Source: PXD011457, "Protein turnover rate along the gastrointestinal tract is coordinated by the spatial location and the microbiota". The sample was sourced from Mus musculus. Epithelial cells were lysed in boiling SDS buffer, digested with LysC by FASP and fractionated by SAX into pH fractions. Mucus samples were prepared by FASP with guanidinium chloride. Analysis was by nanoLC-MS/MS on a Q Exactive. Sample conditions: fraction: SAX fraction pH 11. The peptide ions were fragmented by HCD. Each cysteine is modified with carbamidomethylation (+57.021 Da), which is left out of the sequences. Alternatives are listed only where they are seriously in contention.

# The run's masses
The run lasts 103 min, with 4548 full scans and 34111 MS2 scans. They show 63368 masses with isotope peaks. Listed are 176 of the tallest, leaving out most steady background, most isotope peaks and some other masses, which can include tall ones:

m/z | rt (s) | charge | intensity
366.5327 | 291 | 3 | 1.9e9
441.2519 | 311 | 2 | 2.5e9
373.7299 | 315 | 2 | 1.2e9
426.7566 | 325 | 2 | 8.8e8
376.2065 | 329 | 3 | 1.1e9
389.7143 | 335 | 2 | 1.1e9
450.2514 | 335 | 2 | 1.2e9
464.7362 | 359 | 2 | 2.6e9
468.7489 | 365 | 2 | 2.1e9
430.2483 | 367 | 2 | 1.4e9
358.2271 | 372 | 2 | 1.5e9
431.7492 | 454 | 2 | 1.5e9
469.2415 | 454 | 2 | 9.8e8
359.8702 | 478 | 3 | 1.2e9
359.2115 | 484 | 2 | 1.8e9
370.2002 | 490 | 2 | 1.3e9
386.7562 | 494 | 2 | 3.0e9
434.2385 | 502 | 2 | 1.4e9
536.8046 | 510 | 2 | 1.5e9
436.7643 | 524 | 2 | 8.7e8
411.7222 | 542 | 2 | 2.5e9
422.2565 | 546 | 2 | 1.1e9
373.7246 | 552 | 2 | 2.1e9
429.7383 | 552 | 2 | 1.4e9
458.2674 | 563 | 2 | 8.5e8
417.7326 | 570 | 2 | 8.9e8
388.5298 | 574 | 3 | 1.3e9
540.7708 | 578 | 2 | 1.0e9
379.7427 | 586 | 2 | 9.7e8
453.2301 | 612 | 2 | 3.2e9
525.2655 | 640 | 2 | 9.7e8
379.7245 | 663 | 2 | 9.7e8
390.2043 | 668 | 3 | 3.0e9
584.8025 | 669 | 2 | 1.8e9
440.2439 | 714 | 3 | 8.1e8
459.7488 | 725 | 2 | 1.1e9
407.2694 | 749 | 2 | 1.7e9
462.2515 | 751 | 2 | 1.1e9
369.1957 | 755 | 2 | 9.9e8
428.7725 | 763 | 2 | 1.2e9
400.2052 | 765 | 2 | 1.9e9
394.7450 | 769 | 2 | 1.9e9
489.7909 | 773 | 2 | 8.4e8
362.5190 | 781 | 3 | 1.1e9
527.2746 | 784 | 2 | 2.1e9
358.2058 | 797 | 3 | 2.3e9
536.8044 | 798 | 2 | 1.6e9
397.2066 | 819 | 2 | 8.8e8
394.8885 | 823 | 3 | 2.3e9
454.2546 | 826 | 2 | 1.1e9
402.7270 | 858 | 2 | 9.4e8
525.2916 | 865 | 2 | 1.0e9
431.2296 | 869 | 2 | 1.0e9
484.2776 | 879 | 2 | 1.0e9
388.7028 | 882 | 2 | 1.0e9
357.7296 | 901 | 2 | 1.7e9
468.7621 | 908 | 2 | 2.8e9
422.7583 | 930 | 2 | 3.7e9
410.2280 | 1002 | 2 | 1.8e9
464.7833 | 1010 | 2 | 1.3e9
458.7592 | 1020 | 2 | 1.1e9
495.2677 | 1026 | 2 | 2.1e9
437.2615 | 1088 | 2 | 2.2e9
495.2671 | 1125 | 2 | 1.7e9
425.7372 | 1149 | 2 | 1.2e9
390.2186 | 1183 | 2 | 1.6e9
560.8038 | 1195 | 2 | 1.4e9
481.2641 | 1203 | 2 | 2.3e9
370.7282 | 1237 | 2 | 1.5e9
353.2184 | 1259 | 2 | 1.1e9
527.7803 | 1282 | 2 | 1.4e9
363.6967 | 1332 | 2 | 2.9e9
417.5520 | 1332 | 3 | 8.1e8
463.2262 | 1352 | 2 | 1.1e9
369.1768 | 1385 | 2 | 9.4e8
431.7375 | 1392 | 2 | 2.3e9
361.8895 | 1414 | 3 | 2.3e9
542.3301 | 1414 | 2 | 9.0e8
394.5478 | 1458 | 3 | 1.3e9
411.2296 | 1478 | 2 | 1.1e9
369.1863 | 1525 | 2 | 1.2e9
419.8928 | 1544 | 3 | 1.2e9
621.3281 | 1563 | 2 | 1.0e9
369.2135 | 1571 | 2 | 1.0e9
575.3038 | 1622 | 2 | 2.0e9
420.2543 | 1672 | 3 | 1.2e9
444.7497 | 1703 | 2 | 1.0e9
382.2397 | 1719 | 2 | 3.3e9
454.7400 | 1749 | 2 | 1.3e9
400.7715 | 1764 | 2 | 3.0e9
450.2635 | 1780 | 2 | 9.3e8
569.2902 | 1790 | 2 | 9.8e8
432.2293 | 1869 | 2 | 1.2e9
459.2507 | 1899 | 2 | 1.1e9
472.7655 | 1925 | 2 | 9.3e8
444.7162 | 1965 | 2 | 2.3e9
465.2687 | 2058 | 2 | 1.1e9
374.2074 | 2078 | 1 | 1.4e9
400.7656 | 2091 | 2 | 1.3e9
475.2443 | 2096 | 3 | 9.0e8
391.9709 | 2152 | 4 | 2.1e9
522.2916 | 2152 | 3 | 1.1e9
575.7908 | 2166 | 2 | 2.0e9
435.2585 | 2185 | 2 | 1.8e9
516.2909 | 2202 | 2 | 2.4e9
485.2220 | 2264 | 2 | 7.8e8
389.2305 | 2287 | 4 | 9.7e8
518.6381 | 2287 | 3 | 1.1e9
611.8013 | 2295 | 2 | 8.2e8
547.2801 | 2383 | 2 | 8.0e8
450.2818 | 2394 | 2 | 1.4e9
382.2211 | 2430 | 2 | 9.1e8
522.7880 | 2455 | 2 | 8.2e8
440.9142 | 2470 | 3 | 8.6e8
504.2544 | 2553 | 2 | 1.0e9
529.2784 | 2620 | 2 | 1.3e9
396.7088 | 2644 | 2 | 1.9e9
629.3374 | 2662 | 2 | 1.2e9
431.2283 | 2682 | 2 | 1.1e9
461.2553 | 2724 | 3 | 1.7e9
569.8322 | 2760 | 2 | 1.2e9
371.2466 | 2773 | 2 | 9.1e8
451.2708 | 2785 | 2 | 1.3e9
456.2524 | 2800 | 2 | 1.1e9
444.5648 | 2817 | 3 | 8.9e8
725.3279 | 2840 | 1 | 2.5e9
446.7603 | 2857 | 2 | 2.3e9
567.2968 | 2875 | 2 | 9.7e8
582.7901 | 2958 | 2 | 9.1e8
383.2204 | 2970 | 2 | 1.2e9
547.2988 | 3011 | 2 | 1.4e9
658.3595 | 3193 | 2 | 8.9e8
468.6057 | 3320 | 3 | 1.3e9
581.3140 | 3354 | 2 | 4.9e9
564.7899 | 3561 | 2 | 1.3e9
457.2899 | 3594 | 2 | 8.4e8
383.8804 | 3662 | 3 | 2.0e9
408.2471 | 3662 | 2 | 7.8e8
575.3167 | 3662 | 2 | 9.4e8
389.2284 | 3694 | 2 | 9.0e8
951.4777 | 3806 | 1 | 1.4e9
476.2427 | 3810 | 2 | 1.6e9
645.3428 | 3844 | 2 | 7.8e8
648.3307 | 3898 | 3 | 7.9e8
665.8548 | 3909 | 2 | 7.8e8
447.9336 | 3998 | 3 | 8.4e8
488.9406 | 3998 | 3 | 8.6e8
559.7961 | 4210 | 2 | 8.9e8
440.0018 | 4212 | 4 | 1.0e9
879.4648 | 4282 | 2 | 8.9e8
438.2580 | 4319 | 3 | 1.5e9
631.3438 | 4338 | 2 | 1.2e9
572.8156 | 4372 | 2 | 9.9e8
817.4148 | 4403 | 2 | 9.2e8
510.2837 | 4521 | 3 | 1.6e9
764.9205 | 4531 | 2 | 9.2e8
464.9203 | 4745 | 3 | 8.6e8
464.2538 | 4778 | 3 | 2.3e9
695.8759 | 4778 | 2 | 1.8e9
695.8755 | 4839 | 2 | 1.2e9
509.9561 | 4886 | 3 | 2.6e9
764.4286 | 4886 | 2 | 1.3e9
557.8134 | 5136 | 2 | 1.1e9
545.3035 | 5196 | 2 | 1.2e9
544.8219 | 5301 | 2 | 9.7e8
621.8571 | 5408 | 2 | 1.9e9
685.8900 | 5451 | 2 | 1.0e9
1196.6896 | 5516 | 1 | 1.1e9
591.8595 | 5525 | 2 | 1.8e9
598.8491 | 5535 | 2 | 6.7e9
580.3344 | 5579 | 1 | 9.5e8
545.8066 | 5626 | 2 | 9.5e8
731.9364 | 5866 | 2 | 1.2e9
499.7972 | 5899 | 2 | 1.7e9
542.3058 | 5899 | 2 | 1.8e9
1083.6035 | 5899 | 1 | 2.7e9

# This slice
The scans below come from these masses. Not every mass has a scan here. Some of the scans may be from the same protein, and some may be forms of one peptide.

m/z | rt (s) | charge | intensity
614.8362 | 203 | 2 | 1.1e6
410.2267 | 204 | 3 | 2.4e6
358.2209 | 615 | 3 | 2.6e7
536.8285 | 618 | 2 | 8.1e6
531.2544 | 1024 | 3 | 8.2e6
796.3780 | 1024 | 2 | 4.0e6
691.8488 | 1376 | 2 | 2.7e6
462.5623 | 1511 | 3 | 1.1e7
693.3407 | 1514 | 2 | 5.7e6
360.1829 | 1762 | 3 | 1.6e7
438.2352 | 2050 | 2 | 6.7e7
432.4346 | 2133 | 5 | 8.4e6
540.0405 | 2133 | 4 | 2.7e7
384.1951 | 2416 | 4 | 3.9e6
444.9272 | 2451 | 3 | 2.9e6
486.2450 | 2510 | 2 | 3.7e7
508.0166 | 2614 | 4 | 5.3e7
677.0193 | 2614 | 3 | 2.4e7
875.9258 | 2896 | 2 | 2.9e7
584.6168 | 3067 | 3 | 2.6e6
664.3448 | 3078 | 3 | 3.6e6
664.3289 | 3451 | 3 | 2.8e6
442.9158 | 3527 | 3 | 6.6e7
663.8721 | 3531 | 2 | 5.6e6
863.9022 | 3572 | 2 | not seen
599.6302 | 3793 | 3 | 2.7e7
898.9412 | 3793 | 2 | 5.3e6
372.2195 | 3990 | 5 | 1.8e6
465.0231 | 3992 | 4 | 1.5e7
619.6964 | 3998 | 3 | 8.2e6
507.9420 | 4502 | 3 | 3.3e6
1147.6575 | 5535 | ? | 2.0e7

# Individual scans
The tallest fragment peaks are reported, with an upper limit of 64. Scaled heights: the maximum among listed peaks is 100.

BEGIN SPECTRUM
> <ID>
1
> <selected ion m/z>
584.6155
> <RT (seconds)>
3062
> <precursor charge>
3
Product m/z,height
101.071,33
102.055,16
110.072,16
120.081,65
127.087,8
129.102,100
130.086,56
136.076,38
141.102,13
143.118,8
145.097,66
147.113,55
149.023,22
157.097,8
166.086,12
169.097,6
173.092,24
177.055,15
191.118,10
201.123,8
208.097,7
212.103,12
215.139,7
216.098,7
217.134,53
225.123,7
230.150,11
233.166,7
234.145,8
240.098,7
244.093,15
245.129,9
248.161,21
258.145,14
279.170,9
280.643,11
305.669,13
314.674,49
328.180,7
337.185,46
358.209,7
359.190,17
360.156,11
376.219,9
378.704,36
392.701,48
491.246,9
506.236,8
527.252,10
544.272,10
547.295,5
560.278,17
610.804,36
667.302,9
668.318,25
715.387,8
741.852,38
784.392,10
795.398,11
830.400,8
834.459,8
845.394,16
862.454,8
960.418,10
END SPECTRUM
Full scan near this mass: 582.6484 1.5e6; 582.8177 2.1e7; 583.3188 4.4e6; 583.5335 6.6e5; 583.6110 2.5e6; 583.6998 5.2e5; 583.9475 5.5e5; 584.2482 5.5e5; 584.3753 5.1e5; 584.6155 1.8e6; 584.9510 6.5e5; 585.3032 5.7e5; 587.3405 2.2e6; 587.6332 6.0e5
Peak labels:
| m/z | ion |
|---|---|
| 147.113 | y1 +K |
| 248.161 | y2 +T |
| 376.219 | y3 +Q |
| 491.246 | y4 +N(deam) |
| 830.400 | y7 +PNQ |
| 610.804 | y10++ +SRF |
| 668.318 | y11++ +D |
| 741.852 | y12++ +F |
| 527.252 | y13+++ +P |
| 173.092 | b2 +TA |
| 129.102 | y1-H2O |
| 130.086 | y1-NH3 |
| 230.150 | y2-H2O |
| 358.209 | y3-H2O |
| 359.190 | y3-NH3 |
| 145.097 | a2 |
| 360.156 | int. PFD |
| 506.236 | int. FDSR |
| 101.071 | Q immonium |
| 120.081 | F immonium |
Leading candidate: TAPFDSRFPNQN(deam)QTK (good, 95%)

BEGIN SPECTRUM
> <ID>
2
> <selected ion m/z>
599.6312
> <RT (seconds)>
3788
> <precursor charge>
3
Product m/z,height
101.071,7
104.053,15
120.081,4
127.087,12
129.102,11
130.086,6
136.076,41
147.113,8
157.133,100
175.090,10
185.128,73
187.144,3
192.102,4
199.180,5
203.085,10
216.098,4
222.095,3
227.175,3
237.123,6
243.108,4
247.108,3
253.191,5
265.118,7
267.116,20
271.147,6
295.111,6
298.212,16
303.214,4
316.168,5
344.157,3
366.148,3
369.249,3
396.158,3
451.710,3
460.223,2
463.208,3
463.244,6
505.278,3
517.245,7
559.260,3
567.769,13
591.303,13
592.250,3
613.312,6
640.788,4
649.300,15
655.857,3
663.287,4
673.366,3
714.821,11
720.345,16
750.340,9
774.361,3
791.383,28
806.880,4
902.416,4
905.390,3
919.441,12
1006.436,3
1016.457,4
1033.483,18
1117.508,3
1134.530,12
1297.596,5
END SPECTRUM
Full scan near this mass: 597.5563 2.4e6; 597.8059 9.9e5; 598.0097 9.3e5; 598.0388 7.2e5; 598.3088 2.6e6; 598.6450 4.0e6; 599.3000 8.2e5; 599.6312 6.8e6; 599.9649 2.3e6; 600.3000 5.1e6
Peak labels:
| m/z | ion |
|---|---|
| 147.113 | y1 +K |
| 303.214 | y2 +R |
| 463.244 | y3 +C |
| 591.303 | y4 +Q |
| 720.345 | y5 +E |
| 791.383 | y6 +A |
| 919.441 | y7 +Q |
| 460.223 | y7++ |
| 1033.483 | y8 +N |
| 517.245 | y8++ |
| 1134.530 | y9 +T |
| 567.769 | y9++ |
| 1297.596 | y10 +Y |
| 649.300 | y10++ |
| 714.821 | y11++ +M |
| 750.340 | y12++ +A |
| 806.880 | y13++ +L |
| 185.128 | b2 +AL |
| 298.212 | b3 +L |
| 369.249 | b4 +A |
| 129.102 | y1-H2O |
| 130.086 | y1-NH3 |
| 774.361 | y6-NH3 |
| 902.416 | y7-NH3 |
| 451.710 | y7-NH3++ |
| 1016.457 | y8-NH3 |
| 1117.508 | y9-NH3 |
| 559.260 | y9-NH3++ |
| 640.788 | y10-NH3++ |
| 157.133 | a2 |
| 175.090 | int. AM-CO |
| 199.180 | int. LL-CO |
| 203.085 | int. AM |
| 216.098 | int. TN |
| 227.175 | int. LL |
| 237.123 | int. YT-CO |
| 243.108 | int. NQ |
| 247.108 | int. YT-H2O |
| 265.118 | int. YT |
| 267.116 | int. MY-CO |
| 295.111 | int. MY |
| 316.168 | int. LAM |
| 344.157 | int. TNQ |
| 366.148 | int. AMY |
| 396.158 | int. MYT |
| 101.071 | Q immonium |
| 104.053 | M immonium |
| 136.076 | Y immonium |
Leading candidate: ALLAMYTNQAEQCRK (firm, 99%)

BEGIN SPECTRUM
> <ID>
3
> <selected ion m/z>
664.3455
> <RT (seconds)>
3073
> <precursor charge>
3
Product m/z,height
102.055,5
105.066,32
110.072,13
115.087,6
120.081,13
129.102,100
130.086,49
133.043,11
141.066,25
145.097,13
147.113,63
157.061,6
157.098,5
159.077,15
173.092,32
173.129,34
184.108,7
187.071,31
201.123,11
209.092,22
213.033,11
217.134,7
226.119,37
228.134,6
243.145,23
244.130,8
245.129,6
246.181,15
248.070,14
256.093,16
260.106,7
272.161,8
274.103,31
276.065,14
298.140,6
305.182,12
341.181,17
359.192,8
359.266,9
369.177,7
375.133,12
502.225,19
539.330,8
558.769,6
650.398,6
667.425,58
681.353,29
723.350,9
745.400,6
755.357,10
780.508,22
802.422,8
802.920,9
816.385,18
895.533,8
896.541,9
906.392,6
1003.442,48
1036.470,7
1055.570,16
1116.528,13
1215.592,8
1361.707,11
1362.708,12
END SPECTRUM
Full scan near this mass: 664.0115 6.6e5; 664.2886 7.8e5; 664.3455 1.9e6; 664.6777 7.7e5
Peak labels:
| m/z | ion |
|---|---|
| 147.113 | y1 +K |
| 246.181 | y2 +V |
| 359.266 | y3 +L |
| 1361.707 | y11 |
| 681.353 | y11++ |
| 745.400 | y12++ +K |
| 802.422 | y13++ +N |
| 187.071 | b2 +AD |
| 274.103 | b3 +S |
| 816.385 | b14++ |
| 129.102 | y1-H2O |
| 130.086 | y1-NH3 |
| 256.093 | b3-H2O |
| 369.177 | b4-H2O |
| 159.077 | a2 |
| 120.081 | F immonium |
| 133.043 | C(cam) immonium |
| 802.920 | y13++ isotope |
| 1362.708 | y11 isotope |
Leading candidate: ADSINKPFAQRCQDLVK with an M+1 precursor (firm, 99%)

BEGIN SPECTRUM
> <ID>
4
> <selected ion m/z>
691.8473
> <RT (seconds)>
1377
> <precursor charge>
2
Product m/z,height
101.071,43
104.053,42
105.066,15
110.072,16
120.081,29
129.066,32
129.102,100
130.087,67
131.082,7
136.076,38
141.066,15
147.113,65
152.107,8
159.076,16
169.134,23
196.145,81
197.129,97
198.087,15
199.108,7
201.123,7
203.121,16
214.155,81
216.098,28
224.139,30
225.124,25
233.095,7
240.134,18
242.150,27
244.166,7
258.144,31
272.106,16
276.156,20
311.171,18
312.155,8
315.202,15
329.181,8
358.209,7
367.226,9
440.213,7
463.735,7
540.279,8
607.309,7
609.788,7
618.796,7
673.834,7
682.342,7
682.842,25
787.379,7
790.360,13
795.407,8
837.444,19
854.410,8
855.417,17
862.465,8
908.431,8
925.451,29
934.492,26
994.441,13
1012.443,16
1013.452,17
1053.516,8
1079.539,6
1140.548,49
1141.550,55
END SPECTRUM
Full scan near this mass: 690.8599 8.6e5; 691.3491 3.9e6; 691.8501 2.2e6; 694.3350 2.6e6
Peak labels:
| m/z | ion |
|---|---|
| 147.113 | y1 +K |
| 276.156 | y2 +E |
| 925.451 | y7 |
| 1053.516 | y8 +Q |
| 1140.548 | y9 +S |
| 242.150 | b2 +QL |
| 329.181 | b3 +S |
| 129.102 | y1-H2O |
| 130.087 | y1-NH3 |
| 258.144 | y2-H2O |
| 908.431 | y7-NH3 |
| 224.139 | b2-H2O |
| 225.124 | b2-NH3 |
| 311.171 | b3-H2O |
| 312.155 | b3-NH3 |
| 440.213 | b4-NH3 |
| 795.407 | b7-NH3 |
| 609.788 | b10-NH3++ |
| 101.071 | a1 |
| 214.155 | a2 |
| 682.342 | parent-H2O++ |
| 682.842 | parent-NH3++ |
| 198.087 | int. SQ-H2O |
| 201.123 | int. LS |
| 216.098 | int. SQ |
| 104.053 | M immonium |
| 136.076 | Y immonium |
| 1141.550 | y9 isotope |
Leading candidate: QLSQAQRMYEK with an M+1 precursor (firm, 99%)

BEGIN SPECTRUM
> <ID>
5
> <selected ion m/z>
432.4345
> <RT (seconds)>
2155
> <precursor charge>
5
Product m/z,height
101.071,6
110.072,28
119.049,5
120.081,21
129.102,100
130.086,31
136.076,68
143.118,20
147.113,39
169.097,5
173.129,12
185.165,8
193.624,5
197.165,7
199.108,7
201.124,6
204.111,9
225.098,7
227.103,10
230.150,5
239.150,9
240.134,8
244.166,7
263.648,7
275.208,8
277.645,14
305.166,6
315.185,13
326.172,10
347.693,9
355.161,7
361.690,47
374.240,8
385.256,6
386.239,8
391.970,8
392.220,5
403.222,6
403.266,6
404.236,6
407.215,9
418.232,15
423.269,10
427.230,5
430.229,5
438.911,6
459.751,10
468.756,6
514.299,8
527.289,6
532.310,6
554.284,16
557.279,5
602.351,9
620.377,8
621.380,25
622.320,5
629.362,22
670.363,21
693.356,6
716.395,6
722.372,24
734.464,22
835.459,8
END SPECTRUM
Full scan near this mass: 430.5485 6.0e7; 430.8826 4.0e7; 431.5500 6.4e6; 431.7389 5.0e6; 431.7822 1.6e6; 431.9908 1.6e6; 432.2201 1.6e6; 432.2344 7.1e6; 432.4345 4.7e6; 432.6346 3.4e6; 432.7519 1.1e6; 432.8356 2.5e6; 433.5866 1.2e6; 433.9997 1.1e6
Peak labels:
| m/z | ion |
|---|---|
| 147.113 | y1 +K |
| 275.208 | y2 +K |
| 602.351 | y5 +PET |
| 716.395 | y6 +N |
| 427.230 | y7++ +H |
| 527.289 | y9++ +IS |
| 670.363 | b7 |
| 129.102 | y1-H2O |
| 130.086 | y1-NH3 |
| 110.072 | H immonium |
| 136.076 | Y immonium |
Leading candidate: LARASGNYATVISHNPETKK with an M+1 precursor (good, 90%)

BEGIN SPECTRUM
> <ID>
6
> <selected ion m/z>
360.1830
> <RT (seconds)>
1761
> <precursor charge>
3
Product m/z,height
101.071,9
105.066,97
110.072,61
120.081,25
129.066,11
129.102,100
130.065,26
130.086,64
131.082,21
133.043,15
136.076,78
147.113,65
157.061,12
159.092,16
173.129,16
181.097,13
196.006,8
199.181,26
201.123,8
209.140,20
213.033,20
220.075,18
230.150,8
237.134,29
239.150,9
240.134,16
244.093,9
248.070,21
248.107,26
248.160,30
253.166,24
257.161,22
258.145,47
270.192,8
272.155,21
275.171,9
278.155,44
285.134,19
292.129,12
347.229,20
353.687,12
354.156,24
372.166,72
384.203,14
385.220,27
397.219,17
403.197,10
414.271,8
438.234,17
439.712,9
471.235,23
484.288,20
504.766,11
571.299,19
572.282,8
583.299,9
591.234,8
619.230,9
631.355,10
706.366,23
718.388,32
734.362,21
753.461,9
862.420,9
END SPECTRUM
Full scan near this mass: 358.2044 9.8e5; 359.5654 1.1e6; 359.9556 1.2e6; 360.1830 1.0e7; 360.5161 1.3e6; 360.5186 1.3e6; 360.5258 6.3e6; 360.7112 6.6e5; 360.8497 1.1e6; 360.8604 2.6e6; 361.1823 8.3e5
Peak labels:
| m/z | ion |
|---|---|
| 147.113 | y1 +K |
| 248.160 | y2 +T |
| 347.229 | y3 +V |
| 484.288 | y4 +H |
| 631.355 | y5 +F |
| 718.388 | y6 +S |
| 240.134 | y6+++ |
| 439.712 | y7++ +C |
| 201.123 | b2 +IS |
| 129.102 | y1-H2O |
| 130.086 | y1-NH3 |
| 230.150 | y2-H2O |
| 173.129 | a2 |
| 354.156 | int. SFH-H2O |
| 372.166 | int. SFH |
| 384.203 | int. FHV |
| 471.235 | int. SFHV |
| 110.072 | H immonium |
| 120.081 | F immonium |
| 133.043 | C(cam) immonium |
Leading candidate: ISCSFHVTK (firm, 99%)

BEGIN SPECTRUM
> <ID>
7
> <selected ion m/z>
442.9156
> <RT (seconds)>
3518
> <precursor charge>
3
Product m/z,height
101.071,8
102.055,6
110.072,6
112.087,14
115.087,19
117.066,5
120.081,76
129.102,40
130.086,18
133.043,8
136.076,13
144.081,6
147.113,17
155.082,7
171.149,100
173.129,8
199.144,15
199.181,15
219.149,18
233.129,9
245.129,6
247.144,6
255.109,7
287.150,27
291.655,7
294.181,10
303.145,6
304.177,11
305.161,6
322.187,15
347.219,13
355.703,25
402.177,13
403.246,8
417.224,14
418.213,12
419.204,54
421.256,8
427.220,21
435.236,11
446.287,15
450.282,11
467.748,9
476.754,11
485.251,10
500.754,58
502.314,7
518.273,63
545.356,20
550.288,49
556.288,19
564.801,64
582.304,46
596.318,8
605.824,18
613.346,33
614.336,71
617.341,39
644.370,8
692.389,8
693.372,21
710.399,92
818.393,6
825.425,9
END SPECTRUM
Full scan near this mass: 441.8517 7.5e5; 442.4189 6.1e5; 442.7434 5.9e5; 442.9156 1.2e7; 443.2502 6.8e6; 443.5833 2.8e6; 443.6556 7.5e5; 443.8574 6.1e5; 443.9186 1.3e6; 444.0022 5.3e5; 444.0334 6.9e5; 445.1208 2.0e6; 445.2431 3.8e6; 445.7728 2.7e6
Peak labels:
| m/z | ion |
|---|---|
| 147.113 | y1 +K |
| 294.181 | y2 +F |
| 450.282 | y3 +R |
| 613.346 | y4 +Y |
| 710.399 | y5 +P |
| 355.703 | y5++ |
| 825.425 | y6 +D |
| 564.801 | y8++ +FR |
| 614.336 | y9++ +V |
| 199.144 | b2 +VV |
| 502.314 | b4 +FR |
| 617.341 | b5 +D |
| 129.102 | y1-H2O |
| 130.086 | y1-NH3 |
| 596.318 | y4-NH3 |
| 693.372 | y5-NH3 |
| 556.288 | y8-NH3++ |
| 605.824 | y9-NH3++ |
| 582.304 | b9-NH3++ |
| 171.149 | a2 |
| 219.149 | int. VF-CO |
| 247.144 | int. VF |
| 304.177 | int. FR |
| 403.246 | int. VFR |
| 417.224 | int. PYR |
| 419.204 | int. FRD |
| 518.273 | int. VFRD |
| 112.087 | R-NH3 immonium |
| 120.081 | F immonium |
| 136.076 | Y immonium |
Leading candidate: VVFRDPYRFK (firm, 99%)

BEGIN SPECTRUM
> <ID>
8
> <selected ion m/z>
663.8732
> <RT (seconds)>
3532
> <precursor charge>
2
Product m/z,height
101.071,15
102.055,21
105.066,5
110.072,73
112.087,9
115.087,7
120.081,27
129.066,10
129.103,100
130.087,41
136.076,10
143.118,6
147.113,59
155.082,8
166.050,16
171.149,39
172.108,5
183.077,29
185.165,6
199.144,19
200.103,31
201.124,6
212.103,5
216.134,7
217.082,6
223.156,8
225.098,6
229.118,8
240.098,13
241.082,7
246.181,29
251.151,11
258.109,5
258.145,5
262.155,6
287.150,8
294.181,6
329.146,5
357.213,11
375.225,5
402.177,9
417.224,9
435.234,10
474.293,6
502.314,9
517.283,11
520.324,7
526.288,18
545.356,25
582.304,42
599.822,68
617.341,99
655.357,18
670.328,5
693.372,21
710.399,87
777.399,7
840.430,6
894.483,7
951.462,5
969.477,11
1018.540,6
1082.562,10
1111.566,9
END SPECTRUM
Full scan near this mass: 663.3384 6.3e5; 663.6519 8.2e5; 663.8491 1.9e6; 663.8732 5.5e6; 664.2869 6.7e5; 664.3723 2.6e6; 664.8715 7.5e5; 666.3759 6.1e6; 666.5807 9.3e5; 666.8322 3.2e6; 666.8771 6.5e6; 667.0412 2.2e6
The same neutral mass as scan 7, in a different charge state and at about the same time. Shared peaks include scan 7's b2, b4, b5, y1, y2 and y5.
Peak labels:
| m/z | ion |
|---|---|
| 147.113 | y1 +K |
| 294.181 | y2 +F |
| 710.399 | y5 +PYR |
| 199.144 | b2 +VV |
| 502.314 | b4 +FR |
| 617.341 | b5 +D |
| 517.283 | b8++ +PYR |
| 129.103 | y1-H2O |
| 130.087 | y1-NH3 |
| 693.372 | y5-NH3 |
| 1111.566 | y8-NH3 |
| 582.304 | b9-NH3++ |
| 171.149 | a2 |
| 655.357 | parent-NH3++ |
| 417.224 | int. PYR |
| 112.087 | R-NH3 immonium |
| 120.081 | F immonium |
| 136.076 | Y immonium |
Leading candidate: VVFRDPYRFK (good, 95%)

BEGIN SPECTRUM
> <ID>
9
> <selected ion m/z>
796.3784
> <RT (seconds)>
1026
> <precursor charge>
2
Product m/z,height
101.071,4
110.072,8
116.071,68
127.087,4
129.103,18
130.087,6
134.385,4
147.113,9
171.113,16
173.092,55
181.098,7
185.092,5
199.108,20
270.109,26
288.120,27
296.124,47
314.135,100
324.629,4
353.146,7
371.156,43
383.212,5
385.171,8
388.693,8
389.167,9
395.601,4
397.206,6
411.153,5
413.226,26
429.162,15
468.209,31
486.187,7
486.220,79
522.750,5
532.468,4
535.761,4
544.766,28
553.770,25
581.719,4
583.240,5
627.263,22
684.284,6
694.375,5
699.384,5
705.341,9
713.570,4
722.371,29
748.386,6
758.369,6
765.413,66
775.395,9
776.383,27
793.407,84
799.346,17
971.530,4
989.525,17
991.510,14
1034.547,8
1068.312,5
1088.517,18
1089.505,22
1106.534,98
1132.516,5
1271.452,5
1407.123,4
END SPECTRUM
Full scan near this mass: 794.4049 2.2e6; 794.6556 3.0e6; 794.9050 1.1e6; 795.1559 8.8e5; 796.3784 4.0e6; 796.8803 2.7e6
Peak labels:
| m/z | ion |
|---|---|
| 116.071 | y1 +P |
| 173.092 | y2 +G |
| 288.120 | y3 +D |
| 389.167 | y4 +T |
| 486.220 | y5 +P |
| 799.346 | y8 +PTD |
| 413.226 | b3 +QQR |
| 722.371 | b6 +HTA |
| 793.407 | b7 +A |
| 397.206 | b7++ |
| 991.510 | b9 +PT |
| 1106.534 | b10 +D |
| 553.770 | b10++ |
| 270.109 | y3-H2O |
| 371.156 | y4-H2O |
| 468.209 | y5-H2O |
| 583.240 | y6-H2O |
| 684.284 | y7-H2O |
| 705.341 | b6-NH3 |
| 775.395 | b7-H2O |
| 776.383 | b7-NH3 |
| 388.693 | b7-NH3++ |
| 1088.517 | b10-H2O |
| 1089.505 | b10-NH3 |
| 544.766 | b10-H2O++ |
| 101.071 | a1 |
| 694.375 | a6 |
| 765.413 | a7 |
| 171.113 | int. PT-CO |
| 181.098 | int. PT-H2O |
| 199.108 | int. PT |
| 296.124 | int. PTD-H2O |
| 314.135 | int. PTD |
| 385.171 | int. APTD |
| 429.162 | int. DPTD |
| 627.263 | int. PTDPTD |
| 110.072 | H immonium |
Leading candidate: QQRHTAAPTDPTDGP (firm, 99%)

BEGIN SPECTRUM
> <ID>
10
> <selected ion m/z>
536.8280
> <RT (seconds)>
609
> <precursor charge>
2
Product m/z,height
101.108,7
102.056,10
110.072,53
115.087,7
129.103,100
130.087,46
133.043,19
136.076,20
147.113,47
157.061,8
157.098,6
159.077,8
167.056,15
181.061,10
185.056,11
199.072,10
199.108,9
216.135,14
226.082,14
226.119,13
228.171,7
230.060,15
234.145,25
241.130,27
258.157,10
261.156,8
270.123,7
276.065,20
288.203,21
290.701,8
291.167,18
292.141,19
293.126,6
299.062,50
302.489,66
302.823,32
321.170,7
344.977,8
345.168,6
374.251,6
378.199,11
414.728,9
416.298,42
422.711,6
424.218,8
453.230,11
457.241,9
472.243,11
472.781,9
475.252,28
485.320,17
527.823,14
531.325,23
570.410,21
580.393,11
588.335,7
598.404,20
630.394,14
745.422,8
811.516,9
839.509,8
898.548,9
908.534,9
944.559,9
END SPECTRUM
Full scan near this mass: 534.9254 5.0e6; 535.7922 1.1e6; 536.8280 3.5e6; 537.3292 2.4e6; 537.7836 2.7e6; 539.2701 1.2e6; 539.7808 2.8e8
Peak labels:
| m/z | ion |
|---|---|
| 147.113 | y1 +K |
| 234.145 | y2 +S |
| 291.167 | y3 +G |
| 378.199 | y4 +S |
| 475.252 | y5 +P |
| 588.335 | y6 +L |
| 258.157 | b2 +TR |
| 485.320 | b4 +VK |
| 598.404 | b5 +L |
| 839.509 | b8 +PSG |
| 129.103 | y1-H2O |
| 130.087 | y1-NH3 |
| 216.135 | y2-H2O |
| 457.241 | y5-H2O |
| 241.130 | b2-NH3 |
| 580.393 | b5-H2O |
| 290.701 | b5-H2O++ |
| 908.534 | b9-H2O |
| 570.410 | a5 |
| 811.516 | a8 |
| 527.823 | parent-H2O++ |
| 101.108 | K immonium |
Leading candidate: TRVKLPSGSK (firm, 99%)

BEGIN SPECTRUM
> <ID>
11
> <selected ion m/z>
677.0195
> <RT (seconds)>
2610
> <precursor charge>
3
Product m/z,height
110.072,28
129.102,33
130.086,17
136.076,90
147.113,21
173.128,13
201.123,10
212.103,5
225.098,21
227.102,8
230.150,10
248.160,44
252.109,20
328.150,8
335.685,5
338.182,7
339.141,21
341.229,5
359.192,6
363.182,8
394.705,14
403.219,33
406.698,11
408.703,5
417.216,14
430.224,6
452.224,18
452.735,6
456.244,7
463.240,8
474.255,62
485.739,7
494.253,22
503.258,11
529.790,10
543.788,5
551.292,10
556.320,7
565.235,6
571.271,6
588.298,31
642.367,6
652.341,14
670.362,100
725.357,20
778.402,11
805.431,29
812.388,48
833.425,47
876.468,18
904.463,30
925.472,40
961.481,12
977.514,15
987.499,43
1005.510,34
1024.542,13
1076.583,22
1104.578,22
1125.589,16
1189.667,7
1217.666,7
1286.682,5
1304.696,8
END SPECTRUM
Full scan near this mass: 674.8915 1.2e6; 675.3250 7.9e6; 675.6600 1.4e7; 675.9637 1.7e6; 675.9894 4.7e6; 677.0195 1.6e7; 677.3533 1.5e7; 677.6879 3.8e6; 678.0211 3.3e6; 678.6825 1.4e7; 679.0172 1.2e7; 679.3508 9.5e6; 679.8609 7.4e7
Peak labels:
| m/z | ion |
|---|---|
| 147.113 | y1 +K |
| 248.160 | y2 +T |
| 474.255 | y4 +PE |
| 588.298 | y5 +N |
| 725.357 | y6 +H |
| 363.182 | y6++ |
| 812.388 | y7 +S |
| 406.698 | y7++ |
| 925.472 | y8 +I |
| 463.240 | y8++ |
| 1024.542 | y9 +V |
| 1125.589 | y10 +T |
| 341.229 | b3 +LAR |
| 556.320 | b6 +ASG |
| 670.362 | b7 +N |
| 335.685 | b7++ |
| 833.425 | b8 +Y |
| 417.216 | b8++ |
| 904.463 | b9 +A |
| 452.735 | b9++ |
| 1005.510 | b10 +T |
| 503.258 | b10++ |
| 1104.578 | b11 +V |
| 1217.666 | b12 +I |
| 1304.696 | b13 +S |
| 778.402 | b15++ +HN |
| 129.102 | y1-H2O |
| 130.086 | y1-NH3 |
| 230.150 | y2-H2O |
| 359.192 | y3-H2O |
| 456.244 | y4-H2O |
| 571.271 | y5-NH3 |
| 408.703 | b8-NH3++ |
| 987.499 | b10-H2O |
| 494.253 | b10-H2O++ |
| 543.788 | b11-H2O++ |
| 1286.682 | b13-H2O |
| 642.367 | a7 |
| 805.431 | a8 |
| 876.468 | a9 |
| 977.514 | a10 |
| 1076.583 | a11 |
| 1189.667 | a12 |
| 173.128 | int. TV-CO |
| 201.123 | int. TV |
| 212.103 | int. NP |
| 225.098 | int. SH |
| 227.102 | int. PE |
| 252.109 | int. HN |
| 328.150 | int. PET |
| 338.182 | int. ISH |
| 339.141 | int. SHN |
| 452.224 | int. ISHN |
| 110.072 | H immonium |
| 136.076 | Y immonium |
Leading candidate: LARASGNYATVISHNPETK (firm, 99%)

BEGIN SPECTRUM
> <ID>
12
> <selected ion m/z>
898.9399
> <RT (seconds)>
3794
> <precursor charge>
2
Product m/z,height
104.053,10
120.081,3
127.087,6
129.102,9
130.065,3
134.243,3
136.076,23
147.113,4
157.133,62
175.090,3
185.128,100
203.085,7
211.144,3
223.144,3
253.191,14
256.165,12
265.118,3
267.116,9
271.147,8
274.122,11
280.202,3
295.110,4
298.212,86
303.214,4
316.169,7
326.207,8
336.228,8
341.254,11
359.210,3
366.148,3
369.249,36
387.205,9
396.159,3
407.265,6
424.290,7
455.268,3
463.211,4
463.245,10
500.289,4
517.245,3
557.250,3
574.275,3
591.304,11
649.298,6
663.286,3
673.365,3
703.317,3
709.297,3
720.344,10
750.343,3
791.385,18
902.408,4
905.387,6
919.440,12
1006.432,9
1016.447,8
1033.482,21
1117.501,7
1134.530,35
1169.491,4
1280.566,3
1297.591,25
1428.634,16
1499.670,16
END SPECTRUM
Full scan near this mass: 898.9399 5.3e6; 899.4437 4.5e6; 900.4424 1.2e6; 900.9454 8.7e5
Same neutral mass as scan 2, at another charge and at about the same time. Shared peaks include scan 2's y6, y7, y8, y8++, y9, y10, y10++ and y12++.
Peak labels:
| m/z | ion |
|---|---|
| 147.113 | y1 +K |
| 303.214 | y2 +R |
| 463.245 | y3 +C |
| 591.304 | y4 +Q |
| 720.344 | y5 +E |
| 791.385 | y6 +A |
| 919.440 | y7 +Q |
| 1033.482 | y8 +N |
| 517.245 | y8++ |
| 1134.530 | y9 +T |
| 1297.591 | y10 +Y |
| 649.298 | y10++ |
| 1428.634 | y11 +M |
| 1499.670 | y12 +A |
| 750.343 | y12++ |
| 185.128 | b2 +AL |
| 298.212 | b3 +L |
| 369.249 | b4 +A |
| 500.289 | b5 +M |
| 129.102 | y1-H2O |
| 574.275 | y4-NH3 |
| 703.317 | y5-NH3 |
| 902.408 | y7-NH3 |
| 1117.501 | y9-NH3 |
| 1280.566 | y10-NH3 |
| 280.202 | b3-H2O |
| 157.133 | a2 |
| 341.254 | a4 |
| 175.090 | int. AM-CO |
| 203.085 | int. AM |
| 265.118 | int. YT |
| 267.116 | int. MY-CO |
| 295.110 | int. MY |
| 316.169 | int. LAM |
| 366.148 | int. AMY |
| 396.159 | int. MYT |
| 104.053 | M immonium |
| 136.076 | Y immonium |
Leading candidate: ALLAMYTNQAEQCRK (firm, 99%)

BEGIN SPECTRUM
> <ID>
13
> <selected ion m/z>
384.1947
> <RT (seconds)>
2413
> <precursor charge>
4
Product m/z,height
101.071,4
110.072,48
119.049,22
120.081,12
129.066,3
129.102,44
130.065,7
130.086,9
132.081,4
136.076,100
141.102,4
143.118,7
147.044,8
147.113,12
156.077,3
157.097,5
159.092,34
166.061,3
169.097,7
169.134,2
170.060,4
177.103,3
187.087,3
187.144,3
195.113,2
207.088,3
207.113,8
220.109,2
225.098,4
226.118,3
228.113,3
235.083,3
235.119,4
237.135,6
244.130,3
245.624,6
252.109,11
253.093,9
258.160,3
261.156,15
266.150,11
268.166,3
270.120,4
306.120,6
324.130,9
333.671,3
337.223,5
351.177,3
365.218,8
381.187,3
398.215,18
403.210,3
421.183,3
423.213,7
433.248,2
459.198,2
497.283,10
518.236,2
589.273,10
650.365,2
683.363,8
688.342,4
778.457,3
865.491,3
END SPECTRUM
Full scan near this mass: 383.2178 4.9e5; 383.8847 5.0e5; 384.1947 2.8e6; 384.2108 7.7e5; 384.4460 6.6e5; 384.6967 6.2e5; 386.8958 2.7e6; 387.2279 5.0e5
Peak labels:
| m/z | ion |
|---|---|
| 147.113 | y1 +K |
| 261.156 | y2 +N |
| 398.215 | y3 +H |
| 497.283 | y4 +V |
| 683.363 | y5 +W |
| 129.102 | y1-H2O |
| 130.086 | y1-NH3 |
| 244.130 | y2-NH3 |
| 381.187 | y3-NH3 |
| 333.671 | y5-NH3++ |
| 207.113 | a2 |
| 141.102 | int. PA-CO |
| 169.097 | int. PA |
| 195.113 | int. PP |
| 225.098 | int. DH-CO |
| 235.119 | int. HP |
| 237.135 | int. VH |
| 252.109 | int. HN |
| 253.093 | int. DH |
| 266.150 | int. PPA |
| 268.166 | int. PAV |
| 324.130 | int. ADH |
| 351.177 | int. VHN |
| 365.218 | int. PPAV |
| 403.210 | int. HPPA |
| 421.183 | int. ADHP |
| 423.213 | int. WVH |
| 650.365 | int. PPAVWV |
| 110.072 | H immonium |
| 136.076 | Y immonium |
| 159.092 | W immonium |
Leading candidate: YADHPPAVWVHNK (good, 90%)

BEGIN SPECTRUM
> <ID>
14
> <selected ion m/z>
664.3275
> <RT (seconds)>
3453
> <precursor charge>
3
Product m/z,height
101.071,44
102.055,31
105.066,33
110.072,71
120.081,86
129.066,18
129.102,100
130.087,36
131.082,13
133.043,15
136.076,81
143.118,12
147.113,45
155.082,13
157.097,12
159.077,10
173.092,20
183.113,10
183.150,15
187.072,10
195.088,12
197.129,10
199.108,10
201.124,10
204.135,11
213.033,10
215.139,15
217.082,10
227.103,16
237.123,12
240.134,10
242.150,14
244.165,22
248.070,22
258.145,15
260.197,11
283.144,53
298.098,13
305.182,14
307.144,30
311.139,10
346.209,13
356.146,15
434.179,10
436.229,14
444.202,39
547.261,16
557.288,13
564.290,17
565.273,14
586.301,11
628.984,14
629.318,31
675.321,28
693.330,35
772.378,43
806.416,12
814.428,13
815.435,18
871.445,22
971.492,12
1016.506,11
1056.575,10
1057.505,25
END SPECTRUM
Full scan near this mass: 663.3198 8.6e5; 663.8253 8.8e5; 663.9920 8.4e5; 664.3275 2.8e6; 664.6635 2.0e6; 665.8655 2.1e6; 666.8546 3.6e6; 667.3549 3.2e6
Peak labels:
| m/z | ion |
|---|---|
| 147.113 | y1 +K |
| 307.144 | y2 +C |
| 444.202 | y3 +H |
| 557.288 | y4 +L |
| 772.378 | y6 +SQ |
| 871.445 | y7 +V |
| 436.229 | y7++ |
| 1057.505 | y9 +GE |
| 565.273 | b5 |
| 283.144 | b5++ |
| 693.330 | b6 +Q |
| 806.416 | b7 +L |
| 129.102 | y1-H2O |
| 130.087 | y1-NH3 |
| 434.179 | b4-H2O |
| 547.261 | b5-H2O |
| 675.321 | b6-H2O |
| 102.055 | a1 |
| 101.071 | Q immonium |
| 110.072 | H immonium |
| 133.043 | C(cam) immonium |
Leading candidate: EQHGLQLQGEVSQLHCK (firm, 99%)

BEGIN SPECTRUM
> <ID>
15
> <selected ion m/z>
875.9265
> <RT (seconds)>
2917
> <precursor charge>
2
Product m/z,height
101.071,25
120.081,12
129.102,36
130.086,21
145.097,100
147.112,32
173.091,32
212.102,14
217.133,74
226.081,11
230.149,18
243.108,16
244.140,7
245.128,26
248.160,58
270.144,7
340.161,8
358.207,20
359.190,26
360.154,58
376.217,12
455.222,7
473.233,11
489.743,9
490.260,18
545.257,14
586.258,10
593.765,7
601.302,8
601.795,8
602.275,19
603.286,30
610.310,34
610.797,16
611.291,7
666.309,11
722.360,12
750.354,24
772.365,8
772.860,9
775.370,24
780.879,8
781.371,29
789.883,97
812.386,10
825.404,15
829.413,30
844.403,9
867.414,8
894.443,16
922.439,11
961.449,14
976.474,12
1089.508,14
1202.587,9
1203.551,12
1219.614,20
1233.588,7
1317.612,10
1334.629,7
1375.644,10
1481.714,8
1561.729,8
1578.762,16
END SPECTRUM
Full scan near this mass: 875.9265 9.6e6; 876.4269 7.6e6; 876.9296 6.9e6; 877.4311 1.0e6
Against scan 1, this peptide measures about 0.99 Da lighter. Shared peaks include scan 1's b2, y1, y2 and y3. Moved by the same mass, divided by the ion's charge: scan 1's y4 to 490.260, y7 to 829.413, y10++ to 610.310.
Peak labels:
| m/z | ion |
|---|---|
| 147.112 | y1 +K |
| 248.160 | y2 +T |
| 376.217 | y3 +Q |
| 490.260 | y4 +N |
| 829.413 | y7 +PNQ |
| 976.474 | y8 +F |
| 1219.614 | y10 +SR |
| 610.310 | y10++ |
| 1334.629 | y11 +D |
| 1481.714 | y12 +F |
| 1578.762 | y13 +P |
| 789.883 | y13++ |
| 825.404 | y14++ +A |
| 173.091 | b2 +TA |
| 270.144 | b3 +P |
| 775.370 | b7 |
| 922.439 | b8 +F |
| 1375.644 | b12 |
| 129.102 | y1-H2O |
| 130.086 | y1-NH3 |
| 230.149 | y2-H2O |
| 358.207 | y3-H2O |
| 359.190 | y3-NH3 |
| 473.233 | y4-NH3 |
| 812.386 | y7-NH3 |
| 1202.587 | y10-NH3 |
| 601.795 | y10-NH3++ |
| 1317.612 | y11-NH3 |
| 1561.729 | y13-NH3 |
| 780.879 | y13-H2O++ |
| 781.371 | y13-NH3++ |
| 145.097 | a2 |
| 894.443 | a8 |
| 867.414 | parent-NH3++ |
| 212.102 | int. PN |
| 217.133 | int. PF-CO |
| 243.108 | int. NQ |
| 244.140 | int. SR |
| 245.128 | int. PF |
| 340.161 | int. PNQ |
| 360.154 | int. PFD |
| 603.286 | int. PFDSR |
| 750.354 | int. PFDSRF |
| 101.071 | Q immonium |
| 120.081 | F immonium |
Leading candidate: TAPFDSRFPNQNQTK (firm, 99%)

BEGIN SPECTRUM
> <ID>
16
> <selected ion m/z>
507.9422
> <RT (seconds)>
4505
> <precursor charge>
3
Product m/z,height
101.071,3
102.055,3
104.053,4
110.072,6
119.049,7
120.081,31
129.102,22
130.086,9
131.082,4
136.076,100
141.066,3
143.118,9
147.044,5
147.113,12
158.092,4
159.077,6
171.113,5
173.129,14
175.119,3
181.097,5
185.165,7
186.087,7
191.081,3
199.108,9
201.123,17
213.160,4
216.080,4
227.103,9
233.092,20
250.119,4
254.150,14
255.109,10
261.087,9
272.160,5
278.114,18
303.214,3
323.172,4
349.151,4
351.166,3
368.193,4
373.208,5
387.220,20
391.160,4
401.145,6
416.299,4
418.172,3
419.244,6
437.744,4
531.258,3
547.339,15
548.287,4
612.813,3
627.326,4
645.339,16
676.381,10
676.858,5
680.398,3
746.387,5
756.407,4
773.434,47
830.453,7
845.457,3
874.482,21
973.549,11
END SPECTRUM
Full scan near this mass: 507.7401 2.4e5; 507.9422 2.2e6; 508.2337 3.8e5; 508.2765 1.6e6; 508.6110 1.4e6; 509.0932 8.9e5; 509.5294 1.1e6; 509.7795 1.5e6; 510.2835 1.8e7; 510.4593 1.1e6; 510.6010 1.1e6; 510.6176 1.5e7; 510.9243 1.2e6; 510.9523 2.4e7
Peak labels:
| m/z | ion |
|---|---|
| 147.113 | y1 +K |
| 303.214 | y2 +R |
| 416.299 | y3 +L |
| 547.339 | y4 +M |
| 676.381 | y5 +E |
| 773.434 | y6 +P |
| 387.220 | y6++ |
| 874.482 | y7 +T |
| 437.744 | y7++ |
| 973.549 | y8 +V |
| 278.114 | b2 +YN |
| 349.151 | b3 +A |
| 129.102 | y1-H2O |
| 130.086 | y1-NH3 |
| 756.407 | y6-NH3 |
| 261.087 | b2-NH3 |
| 418.172 | b4-H2O |
| 531.258 | b5-H2O |
| 250.119 | a2 |
| 131.082 | int. AS-CO |
| 141.066 | int. AS-H2O |
| 158.092 | int. NA-CO |
| 159.077 | int. AS |
| 171.113 | int. TP-CO |
| 173.129 | int. SL-CO |
| 181.097 | int. TP-H2O |
| 185.165 | int. LV-CO |
| 186.087 | int. NA |
| 199.108 | int. TP |
| 201.123 | int. SL |
| 213.160 | int. LV |
| 227.103 | int. PE |
| 254.150 | int. ASL-H2O |
| 272.160 | int. ASL |
| 627.326 | int. PEMLR |
| 102.055 | E immonium |
| 104.053 | M immonium |
| 136.076 | Y immonium |
Leading candidate: YNASLVTPEMLRK (firm, 99%)

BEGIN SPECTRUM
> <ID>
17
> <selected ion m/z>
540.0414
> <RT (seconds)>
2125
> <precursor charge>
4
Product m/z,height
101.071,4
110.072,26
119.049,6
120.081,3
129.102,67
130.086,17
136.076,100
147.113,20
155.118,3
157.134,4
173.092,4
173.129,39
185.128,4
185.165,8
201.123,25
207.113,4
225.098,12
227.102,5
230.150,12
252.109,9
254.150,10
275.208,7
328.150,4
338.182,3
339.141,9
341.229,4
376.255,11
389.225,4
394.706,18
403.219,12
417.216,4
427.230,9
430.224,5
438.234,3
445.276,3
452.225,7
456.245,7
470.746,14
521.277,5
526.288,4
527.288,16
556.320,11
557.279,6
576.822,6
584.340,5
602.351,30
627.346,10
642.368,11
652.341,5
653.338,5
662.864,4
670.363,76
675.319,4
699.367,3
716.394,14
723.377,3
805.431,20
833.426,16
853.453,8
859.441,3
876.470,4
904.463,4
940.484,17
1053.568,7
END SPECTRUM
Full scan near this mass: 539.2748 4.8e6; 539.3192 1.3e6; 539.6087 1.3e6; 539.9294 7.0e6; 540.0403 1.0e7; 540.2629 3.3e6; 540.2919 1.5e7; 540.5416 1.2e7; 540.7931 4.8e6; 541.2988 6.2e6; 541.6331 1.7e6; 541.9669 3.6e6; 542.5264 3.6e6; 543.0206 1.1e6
Compared with scan 11, the neutral mass is about 128.10 Da heavier. Shared peaks include scan 11's b3, b6, b7, b8, b8++, b9 and y1. Shifted by that mass, divided by the ion's charge: scan 11's y2 to 376.255 (y3 here), y4 to 602.351 (y5 here), y5 to 716.394 (y6 here), y6 to 853.453 (y7 here), y6++ to 427.230 (y7++ here).
Peak labels:
| m/z | ion |
|---|---|
| 147.113 | y1 +K |
| 275.208 | y2 +K |
| 376.255 | y3 +T |
| 602.351 | y5 +PE |
| 716.394 | y6 +N |
| 853.453 | y7 +H |
| 427.230 | y7++ |
| 940.484 | y8 +S |
| 470.746 | y8++ |
| 1053.568 | y9 +I |
| 527.288 | y9++ |
| 576.822 | y10++ +V |
| 627.346 | y11++ +T |
| 662.864 | y12++ +A |
| 185.128 | b2 +LA |
| 341.229 | b3 +R |
| 556.320 | b6 +ASG |
| 670.363 | b7 +N |
| 833.426 | b8 +Y |
| 417.216 | b8++ |
| 904.463 | b9 +A |
| 129.102 | y1-H2O |
| 130.086 | y1-NH3 |
| 584.340 | y5-H2O |
| 699.367 | y6-NH3 |
| 653.338 | b7-NH3 |
| 157.134 | a2 |
| 642.368 | a7 |
| 805.431 | a8 |
| 876.470 | a9 |
| 173.092 | int. AT |
| 173.129 | int. TV-CO |
| 201.123 | int. TV |
| 225.098 | int. SH |
| 227.102 | int. PE |
| 230.150 | int. TK |
| 252.109 | int. HN |
| 328.150 | int. PET |
| 338.182 | int. ISH |
| 339.141 | int. SHN |
| 452.225 | int. ISHN |
| 456.245 | int. PETK |
| 110.072 | H immonium |
| 136.076 | Y immonium |
Leading candidate: LARASGNYATVISHNPETKK (firm, 99%)

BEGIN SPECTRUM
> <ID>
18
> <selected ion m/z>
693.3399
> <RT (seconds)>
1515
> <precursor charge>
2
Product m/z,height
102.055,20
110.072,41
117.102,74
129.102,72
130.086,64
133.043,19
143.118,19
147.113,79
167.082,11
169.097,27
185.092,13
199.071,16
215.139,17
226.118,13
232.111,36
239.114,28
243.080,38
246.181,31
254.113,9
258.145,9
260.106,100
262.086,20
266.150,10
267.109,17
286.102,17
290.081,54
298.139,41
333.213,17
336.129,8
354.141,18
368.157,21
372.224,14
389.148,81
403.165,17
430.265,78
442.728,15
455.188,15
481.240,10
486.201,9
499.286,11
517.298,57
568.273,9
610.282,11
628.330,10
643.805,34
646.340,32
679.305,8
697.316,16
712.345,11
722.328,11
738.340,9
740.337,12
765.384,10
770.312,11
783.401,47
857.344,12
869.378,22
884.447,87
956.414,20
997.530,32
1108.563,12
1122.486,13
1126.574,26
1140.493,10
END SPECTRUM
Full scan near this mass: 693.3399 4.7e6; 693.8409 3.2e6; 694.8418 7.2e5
Peak labels:
| m/z | ion |
|---|---|
| 147.113 | y1 +K |
| 246.181 | y2 +V |
| 333.213 | y3 +S |
| 430.265 | y4 +P |
| 517.298 | y5 +S |
| 646.340 | y6 +E |
| 783.401 | y7 +H |
| 884.447 | y8 +T |
| 442.728 | y8++ |
| 997.530 | y9 +I |
| 1126.574 | y10 +E |
| 643.805 | y11++ +C |
| 260.106 | b2 +VC |
| 389.148 | b3 +E |
| 740.337 | b6 +ITH |
| 869.378 | b7 +E |
| 956.414 | b8 +S |
| 1140.493 | b10 +PS |
| 129.102 | y1-H2O |
| 130.086 | y1-NH3 |
| 499.286 | y5-H2O |
| 628.330 | y6-H2O |
| 765.384 | y7-H2O |
| 1108.563 | y10-H2O |
| 722.328 | b6-H2O |
| 1122.486 | b10-H2O |
| 232.111 | a2 |
| 712.345 | a6 |
| 167.082 | int. SP-H2O |
| 185.092 | int. SP |
| 215.139 | int. IT |
| 239.114 | int. TH |
| 262.086 | int. CE-CO |
| 267.109 | int. HE |
| 290.081 | int. CE |
| 336.129 | int. HES-H2O |
| 354.141 | int. HES |
| 368.157 | int. THE |
| 403.165 | int. CEI |
| 455.188 | int. THES |
| 481.240 | int. EITH |
| 102.055 | E immonium |
| 110.072 | H immonium |
| 133.043 | C(cam) immonium |
Leading candidate: VCEITHESPSVK (firm, 99%)

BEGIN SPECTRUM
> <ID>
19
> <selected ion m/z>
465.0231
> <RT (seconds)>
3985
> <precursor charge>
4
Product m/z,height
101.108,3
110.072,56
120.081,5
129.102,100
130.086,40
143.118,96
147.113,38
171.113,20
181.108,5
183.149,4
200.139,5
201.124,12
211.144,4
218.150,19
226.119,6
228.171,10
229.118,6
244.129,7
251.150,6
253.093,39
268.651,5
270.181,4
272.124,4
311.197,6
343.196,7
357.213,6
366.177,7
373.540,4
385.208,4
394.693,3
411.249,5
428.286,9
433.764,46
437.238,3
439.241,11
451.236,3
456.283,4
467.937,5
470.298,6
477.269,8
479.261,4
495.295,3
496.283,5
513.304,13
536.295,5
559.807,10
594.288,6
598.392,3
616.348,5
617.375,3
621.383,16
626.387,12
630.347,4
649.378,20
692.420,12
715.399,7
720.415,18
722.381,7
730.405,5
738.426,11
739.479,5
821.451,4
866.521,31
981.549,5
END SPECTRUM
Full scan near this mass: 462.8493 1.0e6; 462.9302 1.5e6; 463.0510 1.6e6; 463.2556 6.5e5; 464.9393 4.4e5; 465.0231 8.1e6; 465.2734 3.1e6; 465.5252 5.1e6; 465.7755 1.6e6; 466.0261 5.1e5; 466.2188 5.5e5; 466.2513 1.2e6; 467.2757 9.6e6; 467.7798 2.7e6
Peak labels:
| m/z | ion |
|---|---|
| 147.113 | y1 +K |
| 218.150 | y2 +A |
| 428.286 | y4 +PL |
| 866.521 | y9 |
| 433.764 | y9++ |
| 981.549 | y10 +D |
| 559.807 | y11++ +H |
| 373.540 | y11+++ |
| 616.348 | y12++ +I |
| 730.405 | y14++ +DI |
| 171.113 | b2 +GI |
| 270.181 | b3 +V |
| 513.304 | b5 +KD |
| 626.387 | b6 +I |
| 496.283 | b9++ +IHD |
| 715.399 | b14++ |
| 477.269 | b14+++ |
| 129.102 | y1-H2O |
| 130.086 | y1-NH3 |
| 200.139 | y2-H2O |
| 201.124 | y2-NH3 |
| 495.295 | b5-H2O |
| 536.295 | b10-NH3++ |
| 143.118 | a2 |
| 598.392 | a6 |
| 183.149 | int. PL-CO |
| 211.144 | int. PL |
| 226.119 | int. GAP |
| 228.171 | int. VK |
| 229.118 | int. DI |
| 244.129 | int. KD |
| 251.150 | int. IH |
| 253.093 | int. HD |
| 343.196 | int. VKD |
| 357.213 | int. KDI |
| 366.177 | int. IHD |
| 439.241 | int. PGRGA |
| 456.283 | int. IVKD |
| 470.298 | int. KDII |
| 479.261 | int. DIIH |
| 101.108 | K immonium |
| 110.072 | H immonium |
Leading candidate: GIVKDIIHDPGRGAPLAK (firm, 99%)

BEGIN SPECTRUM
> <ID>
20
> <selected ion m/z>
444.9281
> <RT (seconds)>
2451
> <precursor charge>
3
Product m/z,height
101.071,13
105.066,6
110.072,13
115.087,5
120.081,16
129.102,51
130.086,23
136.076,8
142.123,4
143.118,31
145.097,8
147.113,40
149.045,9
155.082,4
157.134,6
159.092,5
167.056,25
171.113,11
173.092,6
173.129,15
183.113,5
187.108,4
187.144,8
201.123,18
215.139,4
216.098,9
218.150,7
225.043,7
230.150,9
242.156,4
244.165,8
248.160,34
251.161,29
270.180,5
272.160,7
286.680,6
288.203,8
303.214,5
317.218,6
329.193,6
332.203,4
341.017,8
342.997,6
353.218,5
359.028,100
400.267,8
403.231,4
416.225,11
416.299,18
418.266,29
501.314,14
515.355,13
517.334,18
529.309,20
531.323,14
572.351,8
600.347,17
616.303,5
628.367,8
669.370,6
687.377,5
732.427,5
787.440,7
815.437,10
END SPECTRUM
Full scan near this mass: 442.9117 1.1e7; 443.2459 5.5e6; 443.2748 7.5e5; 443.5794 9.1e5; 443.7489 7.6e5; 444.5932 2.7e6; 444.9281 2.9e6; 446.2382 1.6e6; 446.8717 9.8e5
Peak labels:
| m/z | ion |
|---|---|
| 147.113 | y1 +K |
| 248.160 | y2 +T |
| 418.266 | y4 +GI |
| 517.334 | y5 +V |
| 732.427 | y7 +SQ |
| 173.092 | b2 +TA |
| 329.193 | b3 +R |
| 416.225 | b4 +S |
| 529.309 | b5 +I |
| 600.347 | b6 +A |
| 687.377 | b7 +S |
| 815.437 | b8 +Q |
| 129.102 | y1-H2O |
| 130.086 | y1-NH3 |
| 230.150 | y2-H2O |
| 201.123 | y4-NH3++ |
| 628.367 | y6-NH3 |
| 155.082 | b2-H2O |
| 669.370 | b7-H2O |
| 145.097 | a2 |
| 501.314 | a5 |
| 572.351 | a6 |
| 787.440 | a8 |
| 270.180 | int. VGI |
| 272.160 | int. SIA |
| 101.071 | Q immonium |
Leading candidate: TARSIASQVGITK with an M+1 precursor (firm, 99%)

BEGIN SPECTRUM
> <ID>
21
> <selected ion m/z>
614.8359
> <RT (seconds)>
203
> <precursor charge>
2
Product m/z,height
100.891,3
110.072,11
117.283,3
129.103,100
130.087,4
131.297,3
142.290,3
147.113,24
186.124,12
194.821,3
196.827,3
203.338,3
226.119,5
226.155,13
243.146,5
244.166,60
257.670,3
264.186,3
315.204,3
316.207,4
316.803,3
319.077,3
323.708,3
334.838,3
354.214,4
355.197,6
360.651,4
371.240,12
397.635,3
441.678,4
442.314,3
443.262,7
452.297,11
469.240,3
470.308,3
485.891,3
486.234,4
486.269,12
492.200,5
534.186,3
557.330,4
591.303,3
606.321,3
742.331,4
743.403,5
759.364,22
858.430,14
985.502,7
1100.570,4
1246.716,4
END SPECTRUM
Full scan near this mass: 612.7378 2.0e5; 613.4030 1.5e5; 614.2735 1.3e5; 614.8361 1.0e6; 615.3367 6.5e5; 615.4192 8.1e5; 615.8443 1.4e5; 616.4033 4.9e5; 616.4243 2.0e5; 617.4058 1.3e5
Peak labels:
| m/z | ion |
|---|---|
| 147.113 | y1 +K |
| 244.166 | y2 +P |
| 486.269 | y4 +NQ |
| 759.364 | y7 +TGD |
| 858.430 | y8 +V |
| 1100.570 | y11 +GGK |
| 186.124 | b2 +KG |
| 243.146 | b3 +G |
| 371.240 | b4 +K |
| 470.308 | b5 +V |
| 743.403 | b8 +TGD |
| 985.502 | b10 +NQ |
| 129.103 | y1-H2O |
| 130.087 | y1-NH3 |
| 226.155 | y2-H2O |
| 355.197 | y3-NH3 |
| 469.240 | y4-NH3 |
| 742.331 | y7-NH3 |
| 226.119 | b3-NH3 |
| 354.214 | b4-NH3 |
| 452.297 | b5-H2O |
| 442.314 | a5 |
| 606.321 | parent-NH3++ |
Leading candidate: KGGKVTGDNQPK (firm, 99%)

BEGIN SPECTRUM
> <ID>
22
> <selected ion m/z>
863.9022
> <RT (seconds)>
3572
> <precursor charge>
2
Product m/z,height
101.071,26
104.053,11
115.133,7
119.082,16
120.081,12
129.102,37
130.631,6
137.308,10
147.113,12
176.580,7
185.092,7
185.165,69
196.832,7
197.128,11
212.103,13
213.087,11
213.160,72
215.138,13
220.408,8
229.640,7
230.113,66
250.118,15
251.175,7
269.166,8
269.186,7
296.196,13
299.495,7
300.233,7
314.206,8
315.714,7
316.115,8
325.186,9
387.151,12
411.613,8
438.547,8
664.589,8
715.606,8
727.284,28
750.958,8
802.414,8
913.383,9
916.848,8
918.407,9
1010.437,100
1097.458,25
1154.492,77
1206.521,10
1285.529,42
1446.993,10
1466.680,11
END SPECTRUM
Peak labels:
| m/z | ion |
|---|---|
| 727.284 | y6 |
| 913.383 | y8 +SV |
| 1010.437 | y9 +P |
| 1097.458 | y10 +S |
| 1154.492 | y11 +G |
| 1285.529 | y12 +M |
| 213.160 | b2 +VL |
| 314.206 | b3 +T |
| 296.196 | b3-H2O |
| 185.165 | a2 |
| 185.092 | int. SP |
| 197.128 | int. LT-H2O |
| 212.103 | int. TQ-H2O |
| 215.138 | int. LT |
| 230.113 | int. TQ |
| 101.071 | Q immonium |
| 104.053 | M immonium |
Leading candidate: VLTQMGSPSVRCSSMS (firm, 99%)

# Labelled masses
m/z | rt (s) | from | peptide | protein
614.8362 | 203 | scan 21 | KGGKVTGDNQPK | Srp72
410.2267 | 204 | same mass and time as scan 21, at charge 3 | KGGKVTGDNQPK | Srp72
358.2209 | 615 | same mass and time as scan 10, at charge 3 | TRVKLPSGSK | Rpl8
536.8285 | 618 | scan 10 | TRVKLPSGSK | Rpl8
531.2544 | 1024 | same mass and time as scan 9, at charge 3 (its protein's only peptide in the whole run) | QQRHTAAPTDPTDGP | Plp2 (rests on one peptide)
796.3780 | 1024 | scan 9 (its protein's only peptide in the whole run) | QQRHTAAPTDPTDGP | Plp2 (rests on one peptide)
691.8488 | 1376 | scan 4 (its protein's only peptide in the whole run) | QLSQAQRMYEK with an M+1 precursor | Ttc19 (rests on one peptide)
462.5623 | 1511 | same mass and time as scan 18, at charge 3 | VCEITHESPSVK | Oxnad1
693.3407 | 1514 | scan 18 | VCEITHESPSVK | Oxnad1
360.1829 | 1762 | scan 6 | ISCSFHVTK | Oxnad1
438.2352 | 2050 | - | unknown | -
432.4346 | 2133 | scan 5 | LARASGNYATVISHNPETKK with an M+1 precursor | Rpl8
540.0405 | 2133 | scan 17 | LARASGNYATVISHNPETKK | Rpl8
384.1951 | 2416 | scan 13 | YADHPPAVWVHNK | Oxnad1
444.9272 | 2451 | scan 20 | TARSIASQVGITK with an M+1 precursor | Atp7a
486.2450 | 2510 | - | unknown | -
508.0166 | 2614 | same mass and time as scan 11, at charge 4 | LARASGNYATVISHNPETK | Rpl8
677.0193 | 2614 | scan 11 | LARASGNYATVISHNPETK | Rpl8
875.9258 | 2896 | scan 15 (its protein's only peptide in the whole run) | TAPFDSRFPNQNQTK | Cox6b1 (rests on one peptide)
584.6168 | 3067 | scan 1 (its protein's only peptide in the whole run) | TAPFDSRFPNQN(deam)QTK | Cox6b1 (rests on one peptide)
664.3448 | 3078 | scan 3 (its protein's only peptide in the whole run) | ADSINKPFAQRCQDLVK with an M+1 precursor | Smpd4 (rests on one peptide)
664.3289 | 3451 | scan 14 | EQHGLQLQGEVSQLHCK | Eea1
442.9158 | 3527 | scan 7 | VVFRDPYRFK | Rpl8
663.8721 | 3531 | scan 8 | VVFRDPYRFK | Rpl8
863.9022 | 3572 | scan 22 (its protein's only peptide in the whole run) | VLTQMGSPSVRCSSMS | Smad2 (rests on one peptide)
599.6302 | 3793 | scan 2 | ALLAMYTNQAEQCRK | Srp72
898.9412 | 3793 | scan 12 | ALLAMYTNQAEQCRK | Srp72
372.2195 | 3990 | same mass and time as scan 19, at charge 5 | GIVKDIIHDPGRGAPLAK | Rpl8
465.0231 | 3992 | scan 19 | GIVKDIIHDPGRGAPLAK | Rpl8
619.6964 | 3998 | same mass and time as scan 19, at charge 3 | GIVKDIIHDPGRGAPLAK | Rpl8
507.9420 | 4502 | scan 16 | YNASLVTPEMLRK | Atp7a
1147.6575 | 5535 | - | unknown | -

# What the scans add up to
- Scans 2, 12 and 21: 2 peptides of Signal recognition particle subunit SRP72 (Srp72, F8VQC1). These scans cover residues 311-325 and 533-544 of its 671 residues.
- Scans 5, 7, 8, 10, 11, 17 and 19: 5 peptides of Large ribosomal subunit protein uL2 (Rpl8, P62918). These scans cover residues 43-70 and 126-155 of its 257 residues.
- Scans 6, 13 and 18: 3 peptides of Oxidoreductase NAD-binding domain-containing protein 1 (Oxnad1, Q8VE38). These scans cover residues 67-78, 131-143 and 238-246 of its 311 residues.
- Scans 16 and 20: 2 peptides of Copper-transporting ATPase 1 (Atp7a, Q64430). These scans cover residues 321-333 and 1251-1263 of its 1491 residues.